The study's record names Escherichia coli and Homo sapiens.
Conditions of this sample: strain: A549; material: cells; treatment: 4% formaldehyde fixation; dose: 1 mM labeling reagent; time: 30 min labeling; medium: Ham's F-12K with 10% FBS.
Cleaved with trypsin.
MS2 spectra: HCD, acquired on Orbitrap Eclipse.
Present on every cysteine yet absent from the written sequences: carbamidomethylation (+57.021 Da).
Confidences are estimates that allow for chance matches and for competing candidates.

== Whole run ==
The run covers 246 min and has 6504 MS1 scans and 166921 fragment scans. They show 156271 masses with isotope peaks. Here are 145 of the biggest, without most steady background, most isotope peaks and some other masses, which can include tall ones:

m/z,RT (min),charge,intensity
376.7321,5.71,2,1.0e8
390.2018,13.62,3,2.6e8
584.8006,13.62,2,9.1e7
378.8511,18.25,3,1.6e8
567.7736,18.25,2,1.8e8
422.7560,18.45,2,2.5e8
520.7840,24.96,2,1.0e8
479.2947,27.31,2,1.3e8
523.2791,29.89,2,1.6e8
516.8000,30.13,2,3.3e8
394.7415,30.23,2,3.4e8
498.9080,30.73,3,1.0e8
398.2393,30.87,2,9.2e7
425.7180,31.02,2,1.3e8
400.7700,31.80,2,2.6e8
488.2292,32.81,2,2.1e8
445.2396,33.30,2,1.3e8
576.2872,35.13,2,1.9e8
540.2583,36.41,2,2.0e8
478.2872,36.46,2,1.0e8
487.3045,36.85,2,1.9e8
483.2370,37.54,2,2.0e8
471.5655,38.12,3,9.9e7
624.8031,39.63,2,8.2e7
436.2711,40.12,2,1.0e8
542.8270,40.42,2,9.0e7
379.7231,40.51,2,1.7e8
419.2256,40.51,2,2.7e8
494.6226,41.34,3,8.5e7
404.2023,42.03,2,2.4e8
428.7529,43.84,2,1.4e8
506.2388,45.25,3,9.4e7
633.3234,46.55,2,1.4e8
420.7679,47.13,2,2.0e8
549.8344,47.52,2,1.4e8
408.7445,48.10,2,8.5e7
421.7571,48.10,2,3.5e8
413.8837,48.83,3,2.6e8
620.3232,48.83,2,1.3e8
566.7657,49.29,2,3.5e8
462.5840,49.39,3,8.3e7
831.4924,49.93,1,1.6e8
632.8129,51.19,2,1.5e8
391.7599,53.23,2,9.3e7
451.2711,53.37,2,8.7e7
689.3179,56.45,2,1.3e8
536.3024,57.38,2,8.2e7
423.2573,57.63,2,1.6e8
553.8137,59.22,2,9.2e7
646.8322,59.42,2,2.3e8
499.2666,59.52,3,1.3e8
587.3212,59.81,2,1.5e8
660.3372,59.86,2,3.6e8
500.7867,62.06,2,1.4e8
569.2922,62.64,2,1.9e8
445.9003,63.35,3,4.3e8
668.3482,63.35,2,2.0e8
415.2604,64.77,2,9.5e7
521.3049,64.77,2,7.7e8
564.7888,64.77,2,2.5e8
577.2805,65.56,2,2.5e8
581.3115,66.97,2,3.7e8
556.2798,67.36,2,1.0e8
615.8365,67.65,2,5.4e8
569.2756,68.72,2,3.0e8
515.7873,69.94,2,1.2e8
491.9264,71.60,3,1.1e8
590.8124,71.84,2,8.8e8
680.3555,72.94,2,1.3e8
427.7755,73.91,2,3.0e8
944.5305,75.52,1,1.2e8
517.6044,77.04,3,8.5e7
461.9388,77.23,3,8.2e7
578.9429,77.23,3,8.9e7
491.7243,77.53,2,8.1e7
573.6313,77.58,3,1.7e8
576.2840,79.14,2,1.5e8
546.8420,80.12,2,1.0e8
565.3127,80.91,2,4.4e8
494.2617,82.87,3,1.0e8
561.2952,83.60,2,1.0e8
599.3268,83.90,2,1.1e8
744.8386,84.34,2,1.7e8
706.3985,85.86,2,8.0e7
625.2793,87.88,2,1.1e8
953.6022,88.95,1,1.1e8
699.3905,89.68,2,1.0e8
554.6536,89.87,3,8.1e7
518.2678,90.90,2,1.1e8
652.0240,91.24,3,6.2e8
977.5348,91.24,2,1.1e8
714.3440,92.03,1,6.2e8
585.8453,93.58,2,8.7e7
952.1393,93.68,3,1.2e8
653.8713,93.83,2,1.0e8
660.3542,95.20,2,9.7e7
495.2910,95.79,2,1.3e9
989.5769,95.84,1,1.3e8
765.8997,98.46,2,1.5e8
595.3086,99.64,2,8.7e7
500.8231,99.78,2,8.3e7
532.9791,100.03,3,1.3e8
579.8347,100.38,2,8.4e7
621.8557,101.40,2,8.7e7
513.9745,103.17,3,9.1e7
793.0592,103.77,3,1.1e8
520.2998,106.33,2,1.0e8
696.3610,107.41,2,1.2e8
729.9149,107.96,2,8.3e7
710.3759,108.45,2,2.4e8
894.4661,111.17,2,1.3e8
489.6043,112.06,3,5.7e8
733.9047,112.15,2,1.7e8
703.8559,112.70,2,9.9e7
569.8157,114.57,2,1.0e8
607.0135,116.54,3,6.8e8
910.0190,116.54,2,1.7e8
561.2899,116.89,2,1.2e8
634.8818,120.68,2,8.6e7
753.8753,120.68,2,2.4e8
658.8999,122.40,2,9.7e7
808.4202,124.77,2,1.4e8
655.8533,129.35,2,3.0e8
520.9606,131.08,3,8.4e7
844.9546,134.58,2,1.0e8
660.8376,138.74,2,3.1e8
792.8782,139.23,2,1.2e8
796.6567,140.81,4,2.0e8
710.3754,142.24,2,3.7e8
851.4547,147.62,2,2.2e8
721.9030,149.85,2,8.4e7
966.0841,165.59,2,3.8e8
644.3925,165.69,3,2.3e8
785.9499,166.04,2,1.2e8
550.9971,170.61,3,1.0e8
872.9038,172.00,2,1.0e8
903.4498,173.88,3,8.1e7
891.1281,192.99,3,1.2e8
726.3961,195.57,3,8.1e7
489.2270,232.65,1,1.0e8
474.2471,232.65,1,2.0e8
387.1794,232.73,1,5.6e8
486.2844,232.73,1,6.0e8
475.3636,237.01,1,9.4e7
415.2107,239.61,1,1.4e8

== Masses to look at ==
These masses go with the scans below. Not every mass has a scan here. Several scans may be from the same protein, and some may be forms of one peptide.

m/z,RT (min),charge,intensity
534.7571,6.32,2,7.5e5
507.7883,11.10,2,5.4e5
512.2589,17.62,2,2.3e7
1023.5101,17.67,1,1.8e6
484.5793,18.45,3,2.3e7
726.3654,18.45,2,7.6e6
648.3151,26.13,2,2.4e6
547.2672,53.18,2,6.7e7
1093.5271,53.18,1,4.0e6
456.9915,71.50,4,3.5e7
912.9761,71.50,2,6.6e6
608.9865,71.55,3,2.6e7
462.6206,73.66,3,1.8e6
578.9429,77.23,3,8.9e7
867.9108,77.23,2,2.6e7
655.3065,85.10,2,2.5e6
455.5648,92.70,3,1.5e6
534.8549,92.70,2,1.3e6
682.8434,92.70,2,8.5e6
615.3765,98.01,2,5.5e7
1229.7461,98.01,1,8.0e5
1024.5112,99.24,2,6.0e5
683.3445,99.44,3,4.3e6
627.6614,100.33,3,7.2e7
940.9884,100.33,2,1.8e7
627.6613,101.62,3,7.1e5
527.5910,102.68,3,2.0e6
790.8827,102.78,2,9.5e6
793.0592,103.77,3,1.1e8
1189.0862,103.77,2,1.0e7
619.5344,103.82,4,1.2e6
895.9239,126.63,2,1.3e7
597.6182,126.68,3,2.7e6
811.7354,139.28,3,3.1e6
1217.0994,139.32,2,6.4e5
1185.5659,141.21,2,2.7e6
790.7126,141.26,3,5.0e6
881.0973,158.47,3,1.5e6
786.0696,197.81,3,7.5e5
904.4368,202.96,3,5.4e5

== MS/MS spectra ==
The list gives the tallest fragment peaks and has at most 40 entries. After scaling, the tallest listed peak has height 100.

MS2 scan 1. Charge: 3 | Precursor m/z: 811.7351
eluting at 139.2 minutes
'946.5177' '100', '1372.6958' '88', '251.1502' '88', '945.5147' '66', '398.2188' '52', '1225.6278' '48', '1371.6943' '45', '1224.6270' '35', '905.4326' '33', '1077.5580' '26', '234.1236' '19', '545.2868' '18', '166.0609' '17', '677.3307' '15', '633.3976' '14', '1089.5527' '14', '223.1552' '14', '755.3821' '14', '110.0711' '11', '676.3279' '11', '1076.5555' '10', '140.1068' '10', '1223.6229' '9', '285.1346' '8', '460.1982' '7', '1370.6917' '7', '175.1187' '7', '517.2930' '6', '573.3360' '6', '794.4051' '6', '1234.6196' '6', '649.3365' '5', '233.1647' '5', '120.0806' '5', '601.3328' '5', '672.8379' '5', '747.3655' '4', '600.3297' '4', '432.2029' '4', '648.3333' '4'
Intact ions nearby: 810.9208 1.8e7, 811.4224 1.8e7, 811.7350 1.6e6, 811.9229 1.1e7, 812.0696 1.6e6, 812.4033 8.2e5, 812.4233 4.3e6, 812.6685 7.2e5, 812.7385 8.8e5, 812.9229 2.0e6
Ion assignments:
905.4326  y8
545.2868  y9++
1089.5527  y9
1370.6917  y12-H2O
175.1187  y1
747.3655  y6
Possible sequences:
1) QVQSLTCEVDALK[Propionyl]GTNESLER	40%

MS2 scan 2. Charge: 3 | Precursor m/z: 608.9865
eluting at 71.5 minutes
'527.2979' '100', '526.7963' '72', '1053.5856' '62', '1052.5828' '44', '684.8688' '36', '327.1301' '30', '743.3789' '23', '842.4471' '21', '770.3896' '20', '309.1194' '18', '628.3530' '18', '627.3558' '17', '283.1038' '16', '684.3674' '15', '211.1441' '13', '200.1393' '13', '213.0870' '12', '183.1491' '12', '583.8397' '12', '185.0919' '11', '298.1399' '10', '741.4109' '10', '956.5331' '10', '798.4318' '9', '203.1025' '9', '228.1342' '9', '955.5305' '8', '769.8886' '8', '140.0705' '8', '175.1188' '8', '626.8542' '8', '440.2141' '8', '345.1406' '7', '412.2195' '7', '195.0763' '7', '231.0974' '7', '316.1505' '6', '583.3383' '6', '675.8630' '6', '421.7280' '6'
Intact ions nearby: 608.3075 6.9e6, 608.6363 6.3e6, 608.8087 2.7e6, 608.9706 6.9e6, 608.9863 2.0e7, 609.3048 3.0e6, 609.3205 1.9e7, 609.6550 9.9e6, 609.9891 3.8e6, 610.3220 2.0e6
Ion assignments:
526.7963  y9++
1052.5828  y9
327.1301  b3-H2O
743.3789  y6
842.4471  y7
628.3530  y5
684.3674  y12++
211.1441  int(LP)
200.1393  int(NL-CO)
213.0870  b2-H2O
183.1491  int(LP-CO)
298.1399  int(LDS-H2O)
956.5331  y8 isotope
203.1025  a2
228.1342  int(NL)
955.5305  y8
175.1188  y1
626.8542  y11++
440.2141  b4-H2O
345.1406  b3
231.0974  b2
316.1505  int(LDS)
583.3383  y10++
421.7280  y7++
Possible sequences:
1) ETNLDSLPLVDTHSKR	99%

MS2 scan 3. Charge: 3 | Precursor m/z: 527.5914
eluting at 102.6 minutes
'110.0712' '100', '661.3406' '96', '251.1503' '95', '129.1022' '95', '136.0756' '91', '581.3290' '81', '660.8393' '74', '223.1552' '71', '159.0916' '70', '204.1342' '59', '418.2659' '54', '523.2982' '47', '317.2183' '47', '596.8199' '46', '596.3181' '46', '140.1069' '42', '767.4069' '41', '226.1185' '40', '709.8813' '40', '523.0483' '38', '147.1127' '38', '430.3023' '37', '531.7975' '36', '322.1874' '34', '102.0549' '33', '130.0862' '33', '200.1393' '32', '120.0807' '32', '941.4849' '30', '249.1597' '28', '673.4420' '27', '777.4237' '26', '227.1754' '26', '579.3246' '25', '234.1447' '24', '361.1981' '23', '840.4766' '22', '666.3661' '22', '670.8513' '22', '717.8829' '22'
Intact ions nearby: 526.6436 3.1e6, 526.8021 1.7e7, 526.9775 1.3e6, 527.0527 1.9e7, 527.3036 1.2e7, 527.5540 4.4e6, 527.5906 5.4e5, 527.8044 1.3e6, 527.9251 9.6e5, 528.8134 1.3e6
Ion assignments:
129.1022  y1-H2O
136.0756  imm. Y
581.3290  y4
159.0916  imm. W
418.2659  y3
767.4069  y5
147.1127  y1
102.0549  imm. E
130.0862  y1-NH3
200.1393  a2
234.1447  y2
Possible sequences:
1) NLQEAEEWYK[Propionyl]SK	40%

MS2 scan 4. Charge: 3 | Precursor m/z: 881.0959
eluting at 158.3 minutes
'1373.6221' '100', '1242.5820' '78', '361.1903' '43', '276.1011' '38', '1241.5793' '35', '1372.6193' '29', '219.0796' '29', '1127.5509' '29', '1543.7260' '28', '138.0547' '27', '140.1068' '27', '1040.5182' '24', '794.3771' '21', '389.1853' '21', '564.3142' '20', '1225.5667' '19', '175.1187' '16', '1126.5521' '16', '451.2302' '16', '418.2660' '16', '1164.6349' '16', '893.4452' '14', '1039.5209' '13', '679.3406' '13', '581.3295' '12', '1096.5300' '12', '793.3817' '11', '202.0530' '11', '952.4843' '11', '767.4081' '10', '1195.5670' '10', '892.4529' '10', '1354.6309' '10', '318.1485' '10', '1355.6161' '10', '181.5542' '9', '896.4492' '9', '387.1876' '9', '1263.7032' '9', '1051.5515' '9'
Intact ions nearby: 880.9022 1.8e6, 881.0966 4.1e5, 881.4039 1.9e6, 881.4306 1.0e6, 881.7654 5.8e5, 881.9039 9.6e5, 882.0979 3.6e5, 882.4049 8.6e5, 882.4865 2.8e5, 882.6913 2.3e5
Ion assignments:
1225.5667  y9
418.2660  y3
581.3295  y4
1096.5300  y8
767.4081  y5
896.4492  y6
Possible sequences:
1) QQYESVAAK[Propionyl]NLQEAEEWYKSK[Propionyl]	20%
2) QQYESVAAK[Propionyl]NLQEAEEWYK[Propionyl]SK	20%

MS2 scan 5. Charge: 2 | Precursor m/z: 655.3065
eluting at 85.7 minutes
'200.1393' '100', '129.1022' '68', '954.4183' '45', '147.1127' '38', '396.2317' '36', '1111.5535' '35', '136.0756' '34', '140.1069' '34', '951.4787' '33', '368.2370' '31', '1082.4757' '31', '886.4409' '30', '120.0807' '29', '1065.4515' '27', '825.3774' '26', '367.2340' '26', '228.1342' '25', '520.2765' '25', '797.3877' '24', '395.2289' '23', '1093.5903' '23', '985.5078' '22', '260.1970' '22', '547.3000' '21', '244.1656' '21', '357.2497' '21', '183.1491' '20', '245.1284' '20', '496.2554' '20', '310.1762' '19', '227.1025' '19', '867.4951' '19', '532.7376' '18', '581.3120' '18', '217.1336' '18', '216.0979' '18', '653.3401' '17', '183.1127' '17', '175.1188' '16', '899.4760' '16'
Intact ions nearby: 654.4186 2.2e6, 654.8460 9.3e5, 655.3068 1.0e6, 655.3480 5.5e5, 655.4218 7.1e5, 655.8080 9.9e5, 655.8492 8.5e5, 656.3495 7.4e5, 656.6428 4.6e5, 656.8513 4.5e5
Ion assignments:
200.1393  a2
129.1022  y1-H2O
954.4183  y7
147.1127  y1
136.0756  imm. Y
1082.4757  y8
1065.4515  y8-NH3
825.3774  y6
228.1342  b2
496.2554  y3
310.1762  y2
532.7376  y8-H2O++
Possible sequences:
1) NLQEAEEWYK	99%

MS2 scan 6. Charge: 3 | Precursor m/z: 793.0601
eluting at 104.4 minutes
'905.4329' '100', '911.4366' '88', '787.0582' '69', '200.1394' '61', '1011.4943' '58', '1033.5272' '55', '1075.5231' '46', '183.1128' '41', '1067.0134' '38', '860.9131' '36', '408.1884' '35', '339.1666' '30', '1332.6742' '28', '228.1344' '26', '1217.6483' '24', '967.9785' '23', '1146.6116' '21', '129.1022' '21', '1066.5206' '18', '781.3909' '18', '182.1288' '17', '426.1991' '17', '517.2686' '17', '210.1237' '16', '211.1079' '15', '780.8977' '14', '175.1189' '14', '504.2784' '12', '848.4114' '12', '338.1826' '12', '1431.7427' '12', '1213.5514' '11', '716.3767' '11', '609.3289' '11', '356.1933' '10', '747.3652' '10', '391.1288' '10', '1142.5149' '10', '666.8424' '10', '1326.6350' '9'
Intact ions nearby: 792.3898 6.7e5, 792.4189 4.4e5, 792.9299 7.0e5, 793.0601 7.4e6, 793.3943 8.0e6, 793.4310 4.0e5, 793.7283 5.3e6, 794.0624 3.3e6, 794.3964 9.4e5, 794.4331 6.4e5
Ion assignments:
905.4329  y8
911.4366  y16++
787.0582  p-H2O+++
200.1394  a2
1011.4943  y18++
1033.5272  y9
1075.5231  y19++
1067.0134  y19-NH3++
860.9131  y15++
339.1666  b3-NH3
1332.6742  y12
228.1344  b2
1217.6483  y11
967.9785  y17++
1146.6116  y10
1066.5206  y19-H2O++
426.1991  b4-NH3
517.2686  y9++
210.1237  b2-H2O
211.1079  b2-NH3
780.8977  y14++
175.1189  y1
504.2784  y4
848.4114  y7
338.1826  b3-H2O
1431.7427  y13
1213.5514  b11-H2O
716.3767  y13++
609.3289  y11++
356.1933  b3
747.3652  y6
391.1288  int(TCE)
1142.5149  b10-H2O
666.8424  y12++
1326.6350  b12-H2O
Possible sequences:
1) QVQSLTCEVDALKGTNESLER	99%

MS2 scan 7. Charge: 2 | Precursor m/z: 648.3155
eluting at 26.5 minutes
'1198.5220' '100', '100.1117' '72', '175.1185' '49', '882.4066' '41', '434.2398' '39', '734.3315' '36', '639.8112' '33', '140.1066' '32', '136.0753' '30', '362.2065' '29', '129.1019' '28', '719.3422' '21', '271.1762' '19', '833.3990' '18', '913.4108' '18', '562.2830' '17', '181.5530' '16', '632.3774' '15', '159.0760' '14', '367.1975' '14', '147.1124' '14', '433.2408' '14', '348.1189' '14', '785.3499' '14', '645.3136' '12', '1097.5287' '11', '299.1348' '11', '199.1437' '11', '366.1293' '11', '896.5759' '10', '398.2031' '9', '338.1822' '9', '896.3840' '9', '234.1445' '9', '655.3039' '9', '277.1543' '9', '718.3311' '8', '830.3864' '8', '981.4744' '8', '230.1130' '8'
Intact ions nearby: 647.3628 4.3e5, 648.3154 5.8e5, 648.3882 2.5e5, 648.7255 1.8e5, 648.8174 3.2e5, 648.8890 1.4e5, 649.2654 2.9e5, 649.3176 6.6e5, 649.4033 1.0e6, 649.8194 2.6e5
Ion assignments:
175.1185  y1
639.8112  p-NH3++
136.0753  imm. Y
367.1975  b3-NH3
338.1822  y2
655.3039  y5
Possible sequences:
1) QAK[Propionyl]QESTEYR	35%

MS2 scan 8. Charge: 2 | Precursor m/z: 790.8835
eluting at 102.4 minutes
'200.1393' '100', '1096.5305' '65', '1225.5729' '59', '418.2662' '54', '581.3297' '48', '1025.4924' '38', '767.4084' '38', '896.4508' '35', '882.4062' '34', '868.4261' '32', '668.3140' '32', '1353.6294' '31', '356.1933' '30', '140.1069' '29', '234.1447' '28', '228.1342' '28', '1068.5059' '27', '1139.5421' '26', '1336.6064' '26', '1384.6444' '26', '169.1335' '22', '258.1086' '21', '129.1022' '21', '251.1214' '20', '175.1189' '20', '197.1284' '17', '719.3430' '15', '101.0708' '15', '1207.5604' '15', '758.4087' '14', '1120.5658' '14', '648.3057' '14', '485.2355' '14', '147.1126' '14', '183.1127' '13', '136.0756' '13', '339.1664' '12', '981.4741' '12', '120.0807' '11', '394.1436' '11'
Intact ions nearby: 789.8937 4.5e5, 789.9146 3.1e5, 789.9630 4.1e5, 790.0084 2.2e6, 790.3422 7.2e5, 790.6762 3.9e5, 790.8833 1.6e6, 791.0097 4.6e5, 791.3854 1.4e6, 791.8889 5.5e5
Compared with scan 5, the neutral mass is about 271.15 Da heavier. The peaks in common include scan 5's b2 and y1. Moved by the same mass: scan 5's y2 to 581.3297 (y4 here), y3 to 767.4084 (y5 here), y6 to 1096.5305 (y8 here), y7 to 1225.5729 (y9 here), y8 to 1353.6294 (y10 here).
Ion assignments:
200.1393  a2
1096.5305  y8
1225.5729  y9
418.2662  y3
581.3297  y4
1025.4924  y7
767.4084  y5
896.4508  y6
668.3140  y10-H2O++
1353.6294  y10
356.1933  b3
234.1447  y2
228.1342  b2
1336.6064  y10-NH3
258.1086  int(QE)
129.1022  y1-H2O
101.0708  imm. Q
1207.5604  y9-H2O
485.2355  b4
147.1126  y1
136.0756  imm. Y
339.1664  b3-NH3
Possible sequences:
1) NLQEAEEWYK[Propionyl]SK	90%

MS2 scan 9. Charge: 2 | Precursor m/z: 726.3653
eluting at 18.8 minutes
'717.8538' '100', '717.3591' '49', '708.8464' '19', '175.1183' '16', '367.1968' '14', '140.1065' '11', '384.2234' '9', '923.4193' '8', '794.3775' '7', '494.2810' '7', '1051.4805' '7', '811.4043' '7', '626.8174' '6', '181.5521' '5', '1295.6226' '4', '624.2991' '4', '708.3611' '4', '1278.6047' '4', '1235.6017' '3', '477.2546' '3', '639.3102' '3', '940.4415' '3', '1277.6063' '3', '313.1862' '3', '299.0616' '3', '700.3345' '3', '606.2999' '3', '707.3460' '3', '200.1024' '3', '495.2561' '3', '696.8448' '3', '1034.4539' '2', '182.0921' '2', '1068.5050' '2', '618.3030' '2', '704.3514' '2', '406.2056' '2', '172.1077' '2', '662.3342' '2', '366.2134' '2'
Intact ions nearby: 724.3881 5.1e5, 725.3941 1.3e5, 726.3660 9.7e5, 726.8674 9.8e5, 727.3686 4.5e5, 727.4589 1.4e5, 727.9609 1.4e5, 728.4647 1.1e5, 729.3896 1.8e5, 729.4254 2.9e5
Ion assignments:
717.8538  p-NH3++
717.3591  p-H2O++
175.1183  y1
367.1968  b3-NH3
384.2234  b3
923.4193  y7-NH3
794.3775  y6-NH3
494.2810  y3
1051.4805  y8-NH3
811.4043  y6
626.8174  y9++
624.2991  b5-NH3
1278.6047  b10 isotope
1235.6017  y9-NH3
477.2546  y3-NH3
639.3102  b10++
940.4415  y7
1277.6063  b10
313.1862  int(K[Propionyl]Q)
606.2999  y4-NH3
707.3460  y5-NH3
200.1024  b2
495.2561  b4-NH3
182.0921  b2-H2O
1068.5050  y8
618.3030  y9-NH3++
406.2056  y6++
172.1077  a2
662.3342  y10++
366.2134  b3-H2O
Possible sequences:
1) QAK[Propionyl]QESTEYRR	90%

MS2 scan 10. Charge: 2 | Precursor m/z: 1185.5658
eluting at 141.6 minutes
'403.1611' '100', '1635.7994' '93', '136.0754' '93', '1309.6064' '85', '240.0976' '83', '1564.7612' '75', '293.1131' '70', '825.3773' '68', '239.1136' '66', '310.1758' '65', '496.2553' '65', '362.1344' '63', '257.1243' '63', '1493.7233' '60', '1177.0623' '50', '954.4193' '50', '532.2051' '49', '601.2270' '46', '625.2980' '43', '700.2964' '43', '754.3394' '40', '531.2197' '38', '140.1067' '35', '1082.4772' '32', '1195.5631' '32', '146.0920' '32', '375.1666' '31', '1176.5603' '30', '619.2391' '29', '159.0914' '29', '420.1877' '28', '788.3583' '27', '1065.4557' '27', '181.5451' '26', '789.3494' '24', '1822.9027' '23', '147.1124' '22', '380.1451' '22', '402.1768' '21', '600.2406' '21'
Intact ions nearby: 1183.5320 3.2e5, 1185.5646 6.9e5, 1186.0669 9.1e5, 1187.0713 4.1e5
Against scan 5, the neutral mass is about 1060.52 Da heavier. Recurring here: scan 5's y1, y2, y3, y6, y7 and y8.
Ion assignments:
403.1611  b3-NH3
1635.7994  y13
136.0754  imm. Y
1309.6064  y10
240.0976  b2-NH3
1564.7612  y12
293.1131  int(YE)
825.3773  y6
239.1136  b2-H2O
310.1758  y2
496.2553  y3
362.1344  int(YES-H2O)
257.1243  b2
1493.7233  y11
1177.0623  p-NH3++
954.4193  y7
532.2051  b4-NH3
625.2980  y4
754.3394  y5
531.2197  b4-H2O
1082.4772  y8
1195.5631  y9
1176.5603  p-H2O++
619.2391  b5-NH3
159.0914  imm. W
420.1877  b3
788.3583  b7-H2O
1065.4557  y8-NH3
147.1124  y1
380.1451  int(YES)
402.1768  b3-H2O
Possible sequences:
1) QQYESVAAK[Propionyl]NLQEAEEWYK	90%

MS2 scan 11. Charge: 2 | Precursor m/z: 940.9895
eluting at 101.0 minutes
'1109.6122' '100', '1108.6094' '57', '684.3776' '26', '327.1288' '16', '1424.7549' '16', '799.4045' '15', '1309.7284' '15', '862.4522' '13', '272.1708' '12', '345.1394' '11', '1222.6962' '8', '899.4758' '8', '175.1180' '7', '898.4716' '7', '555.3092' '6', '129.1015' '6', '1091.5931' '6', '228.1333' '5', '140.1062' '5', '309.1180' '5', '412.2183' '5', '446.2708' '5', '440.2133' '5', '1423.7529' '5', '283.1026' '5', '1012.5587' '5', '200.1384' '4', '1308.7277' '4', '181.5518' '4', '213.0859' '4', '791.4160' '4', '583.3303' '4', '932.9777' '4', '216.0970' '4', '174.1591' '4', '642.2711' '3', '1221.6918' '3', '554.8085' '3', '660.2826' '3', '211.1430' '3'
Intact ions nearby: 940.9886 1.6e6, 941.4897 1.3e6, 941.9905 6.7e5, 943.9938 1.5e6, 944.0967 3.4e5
Compared with scan 2, this peptide measures about 56.03 Da heavier. The peaks in common include scan 2's b3 and y1. Shifted by that mass, divided by the ion's charge: that scan's y5 to 684.3776, y6 to 799.4045, y7 to 898.4716, y9 to 1108.6094, y9++ to 554.8085.
Ion assignments:
1108.6094  y9
684.3776  y5
327.1288  b3-H2O
799.4045  y6
345.1394  b3
899.4758  y7 isotope
175.1180  y1
898.4716  y7
228.1333  int(NL)
446.2708  y3
440.2133  b4-H2O
1423.7529  y12
200.1384  int(NL-CO)
1308.7277  y11
213.0859  b2-H2O
583.3303  y4
216.0970  int(TN)
642.2711  b6-H2O
1221.6918  y10
554.8085  y9++
660.2826  b6
211.1430  int(LP)
Possible sequences:
1) ETNLDSLPLVDTHSK[Propionyl]R	90%

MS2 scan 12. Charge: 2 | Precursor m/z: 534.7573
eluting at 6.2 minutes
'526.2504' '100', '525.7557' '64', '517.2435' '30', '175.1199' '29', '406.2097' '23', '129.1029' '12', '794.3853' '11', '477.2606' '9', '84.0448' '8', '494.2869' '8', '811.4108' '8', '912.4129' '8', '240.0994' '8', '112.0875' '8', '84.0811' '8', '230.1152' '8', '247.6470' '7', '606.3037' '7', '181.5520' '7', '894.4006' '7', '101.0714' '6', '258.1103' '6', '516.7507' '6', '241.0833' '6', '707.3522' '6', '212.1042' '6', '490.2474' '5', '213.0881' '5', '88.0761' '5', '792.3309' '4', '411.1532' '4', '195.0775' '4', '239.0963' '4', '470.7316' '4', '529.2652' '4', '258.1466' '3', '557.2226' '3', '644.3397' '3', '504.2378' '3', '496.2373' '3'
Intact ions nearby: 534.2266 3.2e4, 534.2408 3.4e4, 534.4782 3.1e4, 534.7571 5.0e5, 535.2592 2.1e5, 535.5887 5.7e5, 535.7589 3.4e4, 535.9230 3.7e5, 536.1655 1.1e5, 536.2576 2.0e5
Relative to scan 9, this peptide measures about 383.22 Da lighter. Recurring here: scan 9's y1, y3, y6 and y6++. Moved by the same mass, divided by the ion's charge: that scan's b10 to 894.4006 (b7 here), y10++ to 470.7316 (y7++ here).
Ion assignments:
526.2504  p-NH3++
525.7557  p-H2O++
175.1199  y1
406.2097  y6++
794.3853  y6-NH3
477.2606  y3-NH3
84.0448  imm. E-H2O
494.2869  y3
811.4108  y6
240.0994  b2-H2O
112.0875  imm. R-NH3
230.1152  a2
606.3037  y4-NH3
894.4006  b7
101.0714  a1
258.1103  b2
241.0833  b2-NH3
707.3522  y5-NH3
470.7316  y7++
557.2226  b5-H2O
Possible sequences:
1) QESTEYRR	90%

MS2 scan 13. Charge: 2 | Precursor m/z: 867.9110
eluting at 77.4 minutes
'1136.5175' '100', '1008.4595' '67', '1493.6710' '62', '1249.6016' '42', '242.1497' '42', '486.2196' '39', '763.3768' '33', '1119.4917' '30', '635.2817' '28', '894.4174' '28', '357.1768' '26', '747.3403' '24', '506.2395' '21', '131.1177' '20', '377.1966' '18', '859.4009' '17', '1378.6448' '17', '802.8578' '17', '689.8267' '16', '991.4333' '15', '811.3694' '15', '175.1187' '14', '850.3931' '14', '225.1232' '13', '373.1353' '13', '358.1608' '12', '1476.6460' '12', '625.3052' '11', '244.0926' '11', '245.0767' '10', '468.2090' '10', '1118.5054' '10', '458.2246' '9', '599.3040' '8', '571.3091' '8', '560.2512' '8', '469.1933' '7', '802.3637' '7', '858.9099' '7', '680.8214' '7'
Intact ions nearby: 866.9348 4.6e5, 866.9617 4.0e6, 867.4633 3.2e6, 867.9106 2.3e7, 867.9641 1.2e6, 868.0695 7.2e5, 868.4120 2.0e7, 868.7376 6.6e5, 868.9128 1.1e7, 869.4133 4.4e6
Ion assignments:
1136.5175  y9
1008.4595  y8
1493.6710  y12
1249.6016  y10
242.1497  b2
486.2196  b4
763.3768  y6
1119.4917  y9-NH3
635.2817  y5
894.4174  y7
357.1768  b3
747.3403  y12++
506.2395  y4
377.1966  y3
859.4009  p-NH3++
1378.6448  y11
802.8578  y13-NH3++
689.8267  y11++
991.4333  y8-NH3
811.3694  y13++
175.1187  y1
225.1232  b2-NH3
373.1353  int(QDE)
358.1608  int(DEI)
1476.6460  y12-NH3
625.3052  y10++
244.0926  int(QD)
245.0767  int(DE)
468.2090  b4-H2O
1118.5054  y9-H2O
458.2246  a4
599.3040  b5
571.3091  a5
560.2512  y9-NH3++
469.1933  b4-NH3
802.3637  y13-H2O++
858.9099  p-H2O++
680.8214  y11-H2O++
Possible sequences:
1) LQDEIQNMKEEMAR	99%

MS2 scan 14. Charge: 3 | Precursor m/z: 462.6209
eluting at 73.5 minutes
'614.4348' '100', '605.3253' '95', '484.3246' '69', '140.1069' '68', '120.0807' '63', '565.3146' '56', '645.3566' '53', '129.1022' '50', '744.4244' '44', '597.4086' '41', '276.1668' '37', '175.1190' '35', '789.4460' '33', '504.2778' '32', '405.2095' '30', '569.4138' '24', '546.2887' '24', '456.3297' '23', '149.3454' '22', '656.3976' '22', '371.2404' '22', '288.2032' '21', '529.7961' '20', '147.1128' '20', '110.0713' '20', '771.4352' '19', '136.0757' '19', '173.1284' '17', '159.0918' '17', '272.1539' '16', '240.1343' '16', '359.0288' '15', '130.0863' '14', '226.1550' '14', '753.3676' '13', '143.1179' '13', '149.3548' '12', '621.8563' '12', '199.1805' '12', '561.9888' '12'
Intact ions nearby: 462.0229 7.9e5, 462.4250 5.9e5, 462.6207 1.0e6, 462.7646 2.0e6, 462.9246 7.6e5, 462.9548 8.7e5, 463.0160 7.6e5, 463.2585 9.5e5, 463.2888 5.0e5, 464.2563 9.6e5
Ion assignments:
605.3253  y5
484.3246  b4
597.4086  b5
276.1668  y2
175.1190  y1
789.4460  y6
504.2778  y4
405.2095  y3
569.4138  a5
456.3297  a4
371.2404  b3
771.4352  y6-H2O
Possible sequences:
1) RTLLIK[Propionyl]TVETR	90%

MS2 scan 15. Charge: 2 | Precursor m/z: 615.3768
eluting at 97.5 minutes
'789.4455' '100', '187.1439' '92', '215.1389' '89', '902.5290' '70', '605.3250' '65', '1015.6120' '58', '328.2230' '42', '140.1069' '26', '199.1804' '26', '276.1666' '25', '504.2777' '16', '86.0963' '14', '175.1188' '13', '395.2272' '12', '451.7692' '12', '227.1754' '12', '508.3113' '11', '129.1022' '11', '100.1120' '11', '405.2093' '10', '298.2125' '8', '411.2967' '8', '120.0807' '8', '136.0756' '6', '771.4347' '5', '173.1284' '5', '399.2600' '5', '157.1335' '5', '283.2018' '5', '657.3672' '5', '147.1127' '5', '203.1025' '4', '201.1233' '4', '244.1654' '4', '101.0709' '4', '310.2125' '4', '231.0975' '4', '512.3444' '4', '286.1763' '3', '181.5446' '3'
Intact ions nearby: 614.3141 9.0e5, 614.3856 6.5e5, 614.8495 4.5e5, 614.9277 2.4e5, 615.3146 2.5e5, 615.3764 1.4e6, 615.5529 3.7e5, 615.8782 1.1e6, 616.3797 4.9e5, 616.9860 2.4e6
Compared with scan 14, the neutral mass is about 156.10 Da lighter. The peaks in common include scan 14's y1, y2, y3, y4, y5 and y6. Moved by the same mass: scan 14's b3 to 215.1389 (b2 here), b4 to 328.2230 (b3 here).
Ion assignments:
789.4455  y6
187.1439  a2
215.1389  b2
902.5290  y7
605.3250  y5
1015.6120  y8
328.2230  b3
199.1804  int(LL-CO)
276.1666  y2
504.2777  y4
86.0963  imm. L/I
175.1188  y1
395.2272  y6++
451.7692  y7++
227.1754  int(LL)
508.3113  y8++
405.2093  y3
298.2125  int(IK[Propionyl])
411.2967  int(LIK[Propionyl])
771.4347  y6-H2O
173.1284  int(TV-CO)
399.2600  int(IK[Propionyl]T)
203.1025  int(ET-CO)
201.1233  int(TV)
310.2125  b3-H2O
231.0975  int(ET)
512.3444  int(LIK[Propionyl]T)
286.1763  int(K[Propionyl]T)
Possible sequences:
1) TLLIK[Propionyl]TVETR	90%

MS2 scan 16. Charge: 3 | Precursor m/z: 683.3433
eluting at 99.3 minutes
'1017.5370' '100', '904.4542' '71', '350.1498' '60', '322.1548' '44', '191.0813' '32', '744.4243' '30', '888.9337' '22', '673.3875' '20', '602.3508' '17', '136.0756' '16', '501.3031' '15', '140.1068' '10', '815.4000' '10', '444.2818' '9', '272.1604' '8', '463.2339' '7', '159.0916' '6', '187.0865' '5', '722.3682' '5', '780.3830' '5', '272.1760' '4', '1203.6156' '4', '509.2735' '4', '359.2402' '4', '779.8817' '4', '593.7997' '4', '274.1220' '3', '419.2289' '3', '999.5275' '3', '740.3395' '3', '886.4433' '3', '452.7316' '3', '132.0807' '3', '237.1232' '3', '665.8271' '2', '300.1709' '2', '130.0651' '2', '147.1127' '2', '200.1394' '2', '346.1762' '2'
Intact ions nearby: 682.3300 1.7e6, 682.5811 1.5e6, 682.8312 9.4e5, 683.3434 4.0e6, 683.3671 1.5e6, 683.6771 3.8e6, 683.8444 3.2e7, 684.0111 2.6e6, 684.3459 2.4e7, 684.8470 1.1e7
Ion assignments:
888.9337  y16++
815.4000  y15++
272.1604  b2
722.3682  y13++
780.3830  y14++ isotope
359.2402  y3
779.8817  y14++
419.2289  b3
237.1232  b4-NH3++
665.8271  y12++
Possible sequences:
1) SK[Propionyl]FADLSEAANRNNDALR	40%

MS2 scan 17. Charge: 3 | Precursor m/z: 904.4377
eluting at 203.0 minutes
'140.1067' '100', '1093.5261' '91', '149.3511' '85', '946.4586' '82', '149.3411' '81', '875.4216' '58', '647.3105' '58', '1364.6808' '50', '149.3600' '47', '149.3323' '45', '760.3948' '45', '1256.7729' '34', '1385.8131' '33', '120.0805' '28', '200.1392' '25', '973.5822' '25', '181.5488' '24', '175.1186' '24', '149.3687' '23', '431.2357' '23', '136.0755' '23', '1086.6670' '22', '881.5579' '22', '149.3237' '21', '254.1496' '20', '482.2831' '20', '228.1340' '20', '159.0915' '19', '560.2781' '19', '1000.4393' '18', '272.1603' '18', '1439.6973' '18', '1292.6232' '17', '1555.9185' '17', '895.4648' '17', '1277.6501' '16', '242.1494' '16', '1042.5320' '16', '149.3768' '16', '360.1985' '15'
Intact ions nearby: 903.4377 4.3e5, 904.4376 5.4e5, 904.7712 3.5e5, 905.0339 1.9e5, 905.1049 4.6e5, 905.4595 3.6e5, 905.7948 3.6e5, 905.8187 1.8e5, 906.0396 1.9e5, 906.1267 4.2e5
Against scan 8, the neutral mass is about 1130.54 Da heavier. The peaks in common include scan 8's b2. Moved by the same mass: that scan's y1 to 1277.6501 (y11 here), y2 to 1364.6808 (y12 here).
Ion assignments:
1093.5261  y10
946.4586  y9
875.4216  y8
647.3105  y6
1364.6808  y12
760.3948  y7
120.0805  imm. F
200.1392  a2
175.1186  y1
431.2357  y4
136.0755  imm. Y
254.1496  int(K[Propionyl]S-H2O)
228.1340  b2
159.0915  imm. W
560.2781  y5
1000.4393  b8
272.1603  int(K[Propionyl]S)
1277.6501  y11
242.1494  int(LQ)
360.1985  y3
Possible sequences:
1) NLQEAEEWYK[Propionyl]SK[Propionyl]FADLSEAANR	90%

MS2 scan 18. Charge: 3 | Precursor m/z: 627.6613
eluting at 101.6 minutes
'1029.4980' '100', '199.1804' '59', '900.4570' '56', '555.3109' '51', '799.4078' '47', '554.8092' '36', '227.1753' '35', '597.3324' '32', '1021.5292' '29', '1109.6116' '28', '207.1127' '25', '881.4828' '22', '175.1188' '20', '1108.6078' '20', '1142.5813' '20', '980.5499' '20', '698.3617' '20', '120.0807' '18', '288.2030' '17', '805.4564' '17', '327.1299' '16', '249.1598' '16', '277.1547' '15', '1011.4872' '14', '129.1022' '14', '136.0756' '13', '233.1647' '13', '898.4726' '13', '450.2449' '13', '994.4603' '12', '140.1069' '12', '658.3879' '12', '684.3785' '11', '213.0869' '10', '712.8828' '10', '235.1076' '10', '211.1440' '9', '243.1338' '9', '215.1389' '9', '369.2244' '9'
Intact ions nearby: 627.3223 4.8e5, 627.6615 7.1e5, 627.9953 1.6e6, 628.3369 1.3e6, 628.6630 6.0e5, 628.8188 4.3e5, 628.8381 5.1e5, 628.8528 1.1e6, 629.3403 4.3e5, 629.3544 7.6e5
Ion assignments:
799.4078  y6
554.8092  y9++
175.1188  y1
1108.6078  y9
327.1299  b3-H2O
898.4726  y7
684.3785  y5
213.0869  b2-H2O
Possible sequences:
1) ETNLDSLPLVDTHSK[Propionyl]R	40%

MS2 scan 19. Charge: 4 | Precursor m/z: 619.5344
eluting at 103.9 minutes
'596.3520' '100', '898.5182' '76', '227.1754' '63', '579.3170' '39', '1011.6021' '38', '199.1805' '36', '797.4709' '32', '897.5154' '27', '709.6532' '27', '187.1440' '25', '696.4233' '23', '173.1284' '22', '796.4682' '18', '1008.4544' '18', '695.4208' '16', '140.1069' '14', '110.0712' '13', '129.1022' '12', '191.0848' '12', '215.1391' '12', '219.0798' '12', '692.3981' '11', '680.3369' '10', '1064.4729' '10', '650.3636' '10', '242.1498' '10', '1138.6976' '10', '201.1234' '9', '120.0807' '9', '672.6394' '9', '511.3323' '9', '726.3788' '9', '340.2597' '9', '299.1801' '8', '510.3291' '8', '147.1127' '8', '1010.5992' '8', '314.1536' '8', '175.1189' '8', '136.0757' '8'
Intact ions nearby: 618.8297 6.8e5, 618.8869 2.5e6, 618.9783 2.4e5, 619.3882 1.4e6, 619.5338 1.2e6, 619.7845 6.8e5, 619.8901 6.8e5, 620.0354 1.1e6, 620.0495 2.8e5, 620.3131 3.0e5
Ion assignments:
579.3170  y5
1008.4544  y17++
110.0712  imm. H
129.1022  y1-H2O
191.0848  a2
219.0798  b2
692.3981  y6
201.1234  y2-NH3
672.6394  y17+++
147.1127  y1
314.1536  b3-H2O
136.0757  imm. Y
Possible sequences:
1) MSLQTDEDEHSIEMHLPYTAK	90%
Likely co-fragmented peptide: ILITTVPPNLR (2+), giving y1 175.1189, b2 227.1754, b3 340.2597, y5 596.3520, y6 695.4208, y7 796.4682, y8 897.5154, y9 1010.5992

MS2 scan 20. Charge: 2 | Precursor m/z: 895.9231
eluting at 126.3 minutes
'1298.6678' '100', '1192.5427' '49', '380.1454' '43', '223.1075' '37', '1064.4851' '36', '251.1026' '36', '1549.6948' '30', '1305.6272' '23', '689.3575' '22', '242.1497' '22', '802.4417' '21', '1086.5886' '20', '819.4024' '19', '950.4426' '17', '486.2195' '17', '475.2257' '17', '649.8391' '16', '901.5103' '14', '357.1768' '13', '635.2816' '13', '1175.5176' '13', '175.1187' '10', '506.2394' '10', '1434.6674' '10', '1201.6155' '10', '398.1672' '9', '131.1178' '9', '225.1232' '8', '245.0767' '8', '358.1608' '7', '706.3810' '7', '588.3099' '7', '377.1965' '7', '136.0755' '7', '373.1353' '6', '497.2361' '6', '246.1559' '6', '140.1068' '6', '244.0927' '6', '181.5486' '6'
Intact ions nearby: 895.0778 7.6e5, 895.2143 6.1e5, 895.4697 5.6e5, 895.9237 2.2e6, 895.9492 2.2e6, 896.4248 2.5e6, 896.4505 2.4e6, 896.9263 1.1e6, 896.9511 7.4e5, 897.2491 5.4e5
Against scan 13, this peptide measures about 56.02 Da heavier. The peaks in common include that scan's b2, b3, b4, y1, y3, y4 and y5. Moved by the same mass: scan 13's y6 to 819.4024, y7 to 950.4426, y8 to 1064.4851, y9 to 1192.5427, y10 to 1305.6272.
Ion assignments:
1192.5427  y9
1064.4851  y8
1549.6948  y12
1305.6272  y10
242.1497  b2
819.4024  y6
950.4426  y7
486.2195  b4
357.1768  b3
635.2816  y5
1175.5176  y9-NH3
175.1187  y1
506.2394  y4
1434.6674  y11
225.1232  b2-NH3
245.0767  int(DE)
358.1608  int(DEI)
377.1965  y3
373.1353  int(QDE)
246.1559  y2
244.0927  int(QD)
Possible sequences:
1) LQDEIQNMK[Propionyl]EEMAR	90%

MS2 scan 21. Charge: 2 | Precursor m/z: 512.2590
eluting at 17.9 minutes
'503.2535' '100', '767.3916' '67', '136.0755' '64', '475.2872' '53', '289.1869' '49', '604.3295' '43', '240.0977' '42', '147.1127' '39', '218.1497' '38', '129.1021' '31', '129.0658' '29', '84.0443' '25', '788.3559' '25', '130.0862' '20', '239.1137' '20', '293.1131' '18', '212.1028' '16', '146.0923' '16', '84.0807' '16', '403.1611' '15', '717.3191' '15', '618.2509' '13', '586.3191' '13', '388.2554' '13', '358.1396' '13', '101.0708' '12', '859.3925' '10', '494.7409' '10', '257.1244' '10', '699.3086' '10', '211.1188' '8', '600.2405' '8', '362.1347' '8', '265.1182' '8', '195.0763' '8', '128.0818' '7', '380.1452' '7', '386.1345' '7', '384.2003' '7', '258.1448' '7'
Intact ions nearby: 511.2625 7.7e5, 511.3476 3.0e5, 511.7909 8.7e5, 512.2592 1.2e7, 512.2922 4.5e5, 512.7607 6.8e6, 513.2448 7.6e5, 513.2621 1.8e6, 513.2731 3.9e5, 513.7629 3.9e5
Compared with scan 10, the neutral mass is about 1346.61 Da lighter. The peaks in common include that scan's b2 and y1. Shifted by that mass: that scan's y12 to 218.1497 (y2 here), y13 to 289.1869 (y3 here).
Ion assignments:
503.2535  p-H2O++
767.3916  y7
136.0755  imm. Y
475.2872  y5
289.1869  y3
604.3295  y6
240.0977  b2-NH3
147.1127  y1
218.1497  y2
129.1021  y1-H2O
84.0443  imm. E-H2O
788.3559  b7-H2O
130.0862  y1-NH3
239.1137  b2-H2O
293.1131  int(YE)
84.0807  imm. K-NH3
403.1611  b3-NH3
717.3191  b6-H2O
618.2509  b5-H2O
586.3191  y6-H2O
388.2554  y4
101.0708  a1
859.3925  b8-H2O
257.1244  b2
362.1347  int(YES-H2O)
265.1182  int(YE-CO)
380.1452  int(YES)
384.2003  y7++
258.1448  int(SVA)
Possible sequences:
1) QQYESVAAK	99%

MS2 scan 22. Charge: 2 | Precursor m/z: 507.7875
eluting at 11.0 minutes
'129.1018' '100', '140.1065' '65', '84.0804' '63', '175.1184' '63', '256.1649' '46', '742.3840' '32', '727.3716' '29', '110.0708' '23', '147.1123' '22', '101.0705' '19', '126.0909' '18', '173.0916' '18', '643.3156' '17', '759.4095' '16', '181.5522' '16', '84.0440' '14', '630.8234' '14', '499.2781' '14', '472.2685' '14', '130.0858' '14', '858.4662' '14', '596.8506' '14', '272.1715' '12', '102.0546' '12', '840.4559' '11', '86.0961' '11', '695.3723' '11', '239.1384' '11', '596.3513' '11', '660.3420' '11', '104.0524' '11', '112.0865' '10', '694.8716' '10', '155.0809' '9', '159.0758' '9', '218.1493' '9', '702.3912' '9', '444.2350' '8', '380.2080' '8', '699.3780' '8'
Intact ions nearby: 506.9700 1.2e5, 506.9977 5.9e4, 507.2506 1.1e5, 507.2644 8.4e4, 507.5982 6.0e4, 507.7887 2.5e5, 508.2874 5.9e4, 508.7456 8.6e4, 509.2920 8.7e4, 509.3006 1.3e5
Ion assignments:
175.1184  y1
101.0705  a1
643.3156  y5-NH3
84.0440  imm. E-H2O
499.2781  p-NH3++
102.0546  imm. E
840.4559  b7
86.0961  imm. L/I
660.3420  y5
112.0865  imm. R-NH3
Possible sequences:
1) QLLERAER	65%
2) VRYPPSPAK	5%

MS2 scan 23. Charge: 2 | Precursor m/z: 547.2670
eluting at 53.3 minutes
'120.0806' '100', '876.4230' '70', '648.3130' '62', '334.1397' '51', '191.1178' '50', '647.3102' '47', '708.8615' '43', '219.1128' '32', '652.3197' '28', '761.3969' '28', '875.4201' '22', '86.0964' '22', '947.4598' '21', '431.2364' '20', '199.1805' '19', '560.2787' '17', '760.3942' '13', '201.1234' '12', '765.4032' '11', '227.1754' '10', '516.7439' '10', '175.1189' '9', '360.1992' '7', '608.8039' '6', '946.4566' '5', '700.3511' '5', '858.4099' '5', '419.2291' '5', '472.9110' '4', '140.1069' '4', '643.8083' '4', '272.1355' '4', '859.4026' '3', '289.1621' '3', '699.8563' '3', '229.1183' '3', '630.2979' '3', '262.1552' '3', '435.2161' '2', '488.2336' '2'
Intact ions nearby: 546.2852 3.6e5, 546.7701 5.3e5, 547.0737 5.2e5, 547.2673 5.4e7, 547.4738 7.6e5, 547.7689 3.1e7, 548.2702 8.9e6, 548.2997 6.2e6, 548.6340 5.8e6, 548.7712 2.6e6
Compared with scan 17, the neutral mass is about 1617.77 Da lighter. The peaks in common include that scan's y1, y3, y4, y5, y6, y7, y8 and y9.
Ion assignments:
120.0806  imm. F
334.1397  b3
191.1178  a2
647.3102  y6
219.1128  b2
875.4201  y8
86.0964  imm. L/I
431.2364  y4
560.2787  y5
760.3942  y7
201.1234  int(LS)
175.1189  y1
360.1992  y3
946.4566  y9
272.1355  y2-NH3
289.1621  y2
229.1183  int(DL)
Possible sequences:
1) FADLSEAANR	99%

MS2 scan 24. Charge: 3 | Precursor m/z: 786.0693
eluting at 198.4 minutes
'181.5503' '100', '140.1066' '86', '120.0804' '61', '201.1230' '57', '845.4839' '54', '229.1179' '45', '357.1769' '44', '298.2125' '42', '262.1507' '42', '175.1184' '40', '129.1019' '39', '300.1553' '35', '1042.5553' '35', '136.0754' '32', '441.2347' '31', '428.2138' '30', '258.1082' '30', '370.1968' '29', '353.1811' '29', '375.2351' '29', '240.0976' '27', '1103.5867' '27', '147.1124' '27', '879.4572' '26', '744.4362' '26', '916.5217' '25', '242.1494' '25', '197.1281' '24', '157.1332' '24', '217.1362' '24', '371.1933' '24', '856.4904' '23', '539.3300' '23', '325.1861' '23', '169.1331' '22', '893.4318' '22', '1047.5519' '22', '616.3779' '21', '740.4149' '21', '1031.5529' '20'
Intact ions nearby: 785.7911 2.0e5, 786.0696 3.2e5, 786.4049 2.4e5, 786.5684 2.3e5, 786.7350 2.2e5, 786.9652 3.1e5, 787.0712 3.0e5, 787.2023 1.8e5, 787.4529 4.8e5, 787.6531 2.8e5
Ion assignments: -
Possible sequences: unknown

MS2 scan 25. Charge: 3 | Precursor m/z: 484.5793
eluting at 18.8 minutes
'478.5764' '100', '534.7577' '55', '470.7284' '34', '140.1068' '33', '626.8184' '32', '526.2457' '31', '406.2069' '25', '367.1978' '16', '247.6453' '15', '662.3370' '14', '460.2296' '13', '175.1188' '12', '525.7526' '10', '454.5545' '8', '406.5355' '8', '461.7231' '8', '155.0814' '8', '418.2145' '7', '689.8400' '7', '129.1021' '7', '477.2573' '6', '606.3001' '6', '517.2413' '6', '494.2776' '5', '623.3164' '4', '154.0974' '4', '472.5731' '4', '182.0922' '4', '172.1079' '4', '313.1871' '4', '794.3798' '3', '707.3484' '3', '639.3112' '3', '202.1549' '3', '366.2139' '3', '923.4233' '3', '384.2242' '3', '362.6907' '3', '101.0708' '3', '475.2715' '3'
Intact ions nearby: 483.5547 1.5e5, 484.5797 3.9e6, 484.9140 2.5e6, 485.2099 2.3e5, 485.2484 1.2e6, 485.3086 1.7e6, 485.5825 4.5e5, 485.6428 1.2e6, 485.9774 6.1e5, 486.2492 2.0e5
Same neutral mass as scan 9, in a different charge state and at about the same time. Recurring here: that scan's b3, b10++, y1, y6++, y9++ and y10++.
Ion assignments:
478.5764  p-H2O+++
534.7577  y8++
470.7284  y7++
626.8184  y9++
526.2457  y8-NH3++
406.2069  y6++
367.1978  b3-NH3
247.6453  y3++
662.3370  y10++
175.1188  y1
525.7526  y8-H2O++
461.7231  y7-H2O++
418.2145  y9+++
477.2573  y3-NH3
606.3001  y4-NH3
182.0922  b2-H2O
172.1079  a2
313.1871  int(K[Propionyl]Q)
794.3798  y6-NH3
707.3484  y5-NH3
639.3112  b10++
366.2139  b3-H2O
923.4233  y7-NH3
384.2242  b3
362.6907  y5++
101.0708  a1
Possible sequences:
1) QAK[Propionyl]QESTEYRR	90%

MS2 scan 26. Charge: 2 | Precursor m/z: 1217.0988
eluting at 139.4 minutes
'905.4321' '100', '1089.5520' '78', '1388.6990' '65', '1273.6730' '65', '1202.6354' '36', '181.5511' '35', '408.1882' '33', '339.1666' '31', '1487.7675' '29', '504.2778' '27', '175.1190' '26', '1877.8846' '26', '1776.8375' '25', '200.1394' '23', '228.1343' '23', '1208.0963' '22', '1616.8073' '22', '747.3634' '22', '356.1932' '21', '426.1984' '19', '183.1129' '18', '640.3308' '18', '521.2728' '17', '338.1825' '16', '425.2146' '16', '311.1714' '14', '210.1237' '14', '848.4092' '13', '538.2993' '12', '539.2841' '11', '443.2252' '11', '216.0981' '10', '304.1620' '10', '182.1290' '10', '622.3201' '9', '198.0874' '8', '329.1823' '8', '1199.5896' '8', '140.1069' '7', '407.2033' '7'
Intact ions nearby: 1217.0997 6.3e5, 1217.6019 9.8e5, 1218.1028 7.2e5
Relative to scan 6, the neutral mass is about 56.02 Da heavier. The peaks in common include scan 6's b2, b3, y1, y4, y6, y7 and y8. Moved by the same mass: scan 6's y9 to 1089.5520, y10 to 1202.6354, y11 to 1273.6730, y12 to 1388.6990, y13 to 1487.7675.
Ion assignments:
905.4321  y8
1089.5520  y9
1388.6990  y12
1273.6730  y11
1202.6354  y10
339.1666  b3-NH3
1487.7675  y13
504.2778  y4
175.1190  y1
1877.8846  y16
1776.8375  y15
200.1394  a2
228.1343  b2
1208.0963  p-H2O++
1616.8073  y14
747.3634  y6
356.1932  b3
426.1984  b4-NH3
640.3308  b6-NH3
338.1825  b3-H2O
425.2146  b4-H2O
311.1714  int(QSL-H2O)
210.1237  b2-H2O
848.4092  y7
538.2993  b5-H2O
539.2841  b5-NH3
443.2252  b4
216.0981  int(QS)
304.1620  y2
198.0874  int(QS-H2O)
329.1823  int(QSL)
Possible sequences:
1) QVQSLTCEVDALK[Propionyl]GTNESLER	90%

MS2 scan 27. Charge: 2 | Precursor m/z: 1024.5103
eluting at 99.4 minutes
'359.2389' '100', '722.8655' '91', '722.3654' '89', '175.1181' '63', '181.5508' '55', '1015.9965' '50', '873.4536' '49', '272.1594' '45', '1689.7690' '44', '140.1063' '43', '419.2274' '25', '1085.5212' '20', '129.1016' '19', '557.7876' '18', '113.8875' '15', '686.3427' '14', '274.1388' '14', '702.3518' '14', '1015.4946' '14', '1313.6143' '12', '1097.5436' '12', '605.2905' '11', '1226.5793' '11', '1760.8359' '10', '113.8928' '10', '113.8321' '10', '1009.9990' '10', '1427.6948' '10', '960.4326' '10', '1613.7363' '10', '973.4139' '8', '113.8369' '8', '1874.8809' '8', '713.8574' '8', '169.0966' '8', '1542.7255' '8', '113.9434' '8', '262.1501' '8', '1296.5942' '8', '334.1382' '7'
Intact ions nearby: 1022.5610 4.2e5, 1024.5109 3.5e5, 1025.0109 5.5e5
Ion assignments:
359.2389  y3
722.8655  y13++ isotope
722.3654  y13++
175.1181  y1
1015.9965  p-NH3++
272.1594  b2
1689.7690  b15
419.2274  b3
557.7876  y10++
702.3518  y6
1015.4946  p-H2O++
1313.6143  y12-NH3
1097.5436  y10-NH3
605.2905  b5
1226.5793  y11-NH3
713.8574  y13-NH3++
334.1382  int(FAD)
Possible sequences:
1) SK[Propionyl]FADLSEAANRNNDALR	40%

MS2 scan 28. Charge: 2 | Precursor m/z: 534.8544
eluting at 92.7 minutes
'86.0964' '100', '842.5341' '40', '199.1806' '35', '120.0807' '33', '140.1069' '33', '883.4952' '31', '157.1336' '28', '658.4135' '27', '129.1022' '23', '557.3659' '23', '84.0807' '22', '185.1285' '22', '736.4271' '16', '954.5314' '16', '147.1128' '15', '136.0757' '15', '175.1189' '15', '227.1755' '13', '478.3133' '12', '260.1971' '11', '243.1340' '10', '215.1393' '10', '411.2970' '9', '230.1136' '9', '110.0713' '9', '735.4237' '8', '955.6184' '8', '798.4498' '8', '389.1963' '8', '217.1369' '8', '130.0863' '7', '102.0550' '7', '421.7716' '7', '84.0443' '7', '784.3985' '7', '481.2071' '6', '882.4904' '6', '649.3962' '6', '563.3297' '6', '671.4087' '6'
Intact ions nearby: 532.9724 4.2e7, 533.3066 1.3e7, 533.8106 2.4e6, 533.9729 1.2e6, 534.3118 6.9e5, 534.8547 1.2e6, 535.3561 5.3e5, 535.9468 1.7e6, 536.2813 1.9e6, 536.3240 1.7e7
Ion assignments:
86.0964  imm. L/I
842.5341  y7
199.1806  a2
658.4135  y6
129.1022  y1-H2O
557.3659  y5
84.0807  imm. K-NH3
147.1128  y1
227.1755  b2
478.3133  y8++
260.1971  y2
411.2970  b3
955.6184  y8
130.0863  y1-NH3
421.7716  y7++
Possible sequences:
1) ILK[Propionyl]TPSILK	90%

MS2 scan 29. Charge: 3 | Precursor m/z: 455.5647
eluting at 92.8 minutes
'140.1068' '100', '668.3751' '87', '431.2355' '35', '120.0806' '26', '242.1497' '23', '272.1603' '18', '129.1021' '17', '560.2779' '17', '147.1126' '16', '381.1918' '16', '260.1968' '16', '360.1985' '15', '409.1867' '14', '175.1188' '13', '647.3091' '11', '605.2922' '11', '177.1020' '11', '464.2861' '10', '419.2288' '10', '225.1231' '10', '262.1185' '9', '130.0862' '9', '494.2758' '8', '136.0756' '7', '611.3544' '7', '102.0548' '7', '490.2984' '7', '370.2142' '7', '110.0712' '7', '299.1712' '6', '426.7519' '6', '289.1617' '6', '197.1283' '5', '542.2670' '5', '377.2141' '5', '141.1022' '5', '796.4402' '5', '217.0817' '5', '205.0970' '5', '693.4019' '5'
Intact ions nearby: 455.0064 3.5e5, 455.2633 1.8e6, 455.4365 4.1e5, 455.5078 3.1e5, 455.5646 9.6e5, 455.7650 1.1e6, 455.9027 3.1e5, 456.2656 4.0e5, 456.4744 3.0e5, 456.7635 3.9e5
Against scan 17, this peptide measures about 1346.62 Da lighter. Shared peaks include scan 17's y1, y3, y4, y5 and y6.
Ion assignments:
431.2355  y4
120.0806  imm. F
272.1603  b2
560.2779  y5
360.1985  y3
175.1188  y1
647.3091  y6
605.2922  b5
419.2288  b3
102.0548  imm. E
289.1617  y2
542.2670  y5-H2O
Possible sequences:
1) SK[Propionyl]FADLSEAANR	90%

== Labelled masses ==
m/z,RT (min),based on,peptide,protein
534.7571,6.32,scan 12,QESTEYRR,VIM
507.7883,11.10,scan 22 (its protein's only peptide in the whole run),QLLERAER (uncertain),"DYNC2I1, if the peptide is right (rests on one peptide)"
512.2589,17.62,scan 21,QQYESVAAK,VIM
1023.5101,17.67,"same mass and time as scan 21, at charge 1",QQYESVAAK,VIM
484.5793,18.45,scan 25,QAK[Propionyl]QESTEYRR,VIM
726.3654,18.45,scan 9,QAK[Propionyl]QESTEYRR,VIM
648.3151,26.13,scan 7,QAK[Propionyl]QESTEYR (only a guess),"VIM, if the peptide is right"
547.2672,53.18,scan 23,FADLSEAANR,VIM
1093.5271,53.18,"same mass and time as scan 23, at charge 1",FADLSEAANR,VIM
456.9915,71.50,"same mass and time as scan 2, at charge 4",ETNLDSLPLVDTHSKR,VIM
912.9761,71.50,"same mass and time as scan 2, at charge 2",ETNLDSLPLVDTHSKR,VIM
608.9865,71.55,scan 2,ETNLDSLPLVDTHSKR,VIM
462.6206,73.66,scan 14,RTLLIK[Propionyl]TVETR,VIM
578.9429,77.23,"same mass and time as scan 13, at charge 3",LQDEIQNMKEEMAR,VIM
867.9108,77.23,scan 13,LQDEIQNMKEEMAR,VIM
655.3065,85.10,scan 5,NLQEAEEWYK,VIM (or a close relative)
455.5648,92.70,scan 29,SK[Propionyl]FADLSEAANR,VIM
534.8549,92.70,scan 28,ILK[Propionyl]TPSILK,DERL2
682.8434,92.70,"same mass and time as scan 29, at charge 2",SK[Propionyl]FADLSEAANR,VIM
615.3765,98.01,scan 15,TLLIK[Propionyl]TVETR,VIM
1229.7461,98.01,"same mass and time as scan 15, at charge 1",TLLIK[Propionyl]TVETR,VIM
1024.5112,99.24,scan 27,SK[Propionyl]FADLSEAANRNNDALR (only a guess),"VIM, if the peptide is right"
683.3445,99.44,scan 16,SK[Propionyl]FADLSEAANRNNDALR (only a guess),"VIM, if the peptide is right"
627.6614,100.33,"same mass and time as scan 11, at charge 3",ETNLDSLPLVDTHSK[Propionyl]R,VIM
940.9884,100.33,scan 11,ETNLDSLPLVDTHSK[Propionyl]R,VIM
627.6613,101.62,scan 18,ETNLDSLPLVDTHSK[Propionyl]R (only a guess),"VIM, if the peptide is right"
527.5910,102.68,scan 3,NLQEAEEWYK[Propionyl]SK (only a guess),"VIM (or a close relative), if the peptide is right"
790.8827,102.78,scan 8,NLQEAEEWYK[Propionyl]SK,VIM (or a close relative)
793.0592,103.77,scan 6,QVQSLTCEVDALKGTNESLER,VIM
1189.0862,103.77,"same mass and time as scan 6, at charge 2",QVQSLTCEVDALKGTNESLER,VIM
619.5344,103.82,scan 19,MSLQTDEDEHSIEMHLPYTAK,MEMO1
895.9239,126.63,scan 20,LQDEIQNMK[Propionyl]EEMAR,VIM
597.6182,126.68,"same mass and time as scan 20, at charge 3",LQDEIQNMK[Propionyl]EEMAR,VIM
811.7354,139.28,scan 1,QVQSLTCEVDALK[Propionyl]GTNESLER (only a guess),"VIM, if the peptide is right"
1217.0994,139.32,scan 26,QVQSLTCEVDALK[Propionyl]GTNESLER,VIM
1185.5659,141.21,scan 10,QQYESVAAK[Propionyl]NLQEAEEWYK,VIM
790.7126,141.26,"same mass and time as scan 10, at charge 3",QQYESVAAK[Propionyl]NLQEAEEWYK,VIM
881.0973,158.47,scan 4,QQYESVAAK[Propionyl]NLQEAEEWYKSK[Propionyl] (only a guess),"VIM, if the peptide is right"
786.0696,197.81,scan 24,unknown,-
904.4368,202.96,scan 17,NLQEAEEWYK[Propionyl]SK[Propionyl]FADLSEAANR,VIM

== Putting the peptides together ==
- Scans 2, 5, 6, 8, 9, 10, 11, 12, 13, 14, 15, 17, 20, 21, 23, 25, 26 and 29: 14 peptides of Vimentin (VIM, P08670). These scans cover residues 274-304, 311-342, 365-378 and 425-450 of its 466 residues. 2 of the peptides could also come from a close relative. Scans 1, 3, 4, 7, 16, 18 and 27 may belong here too.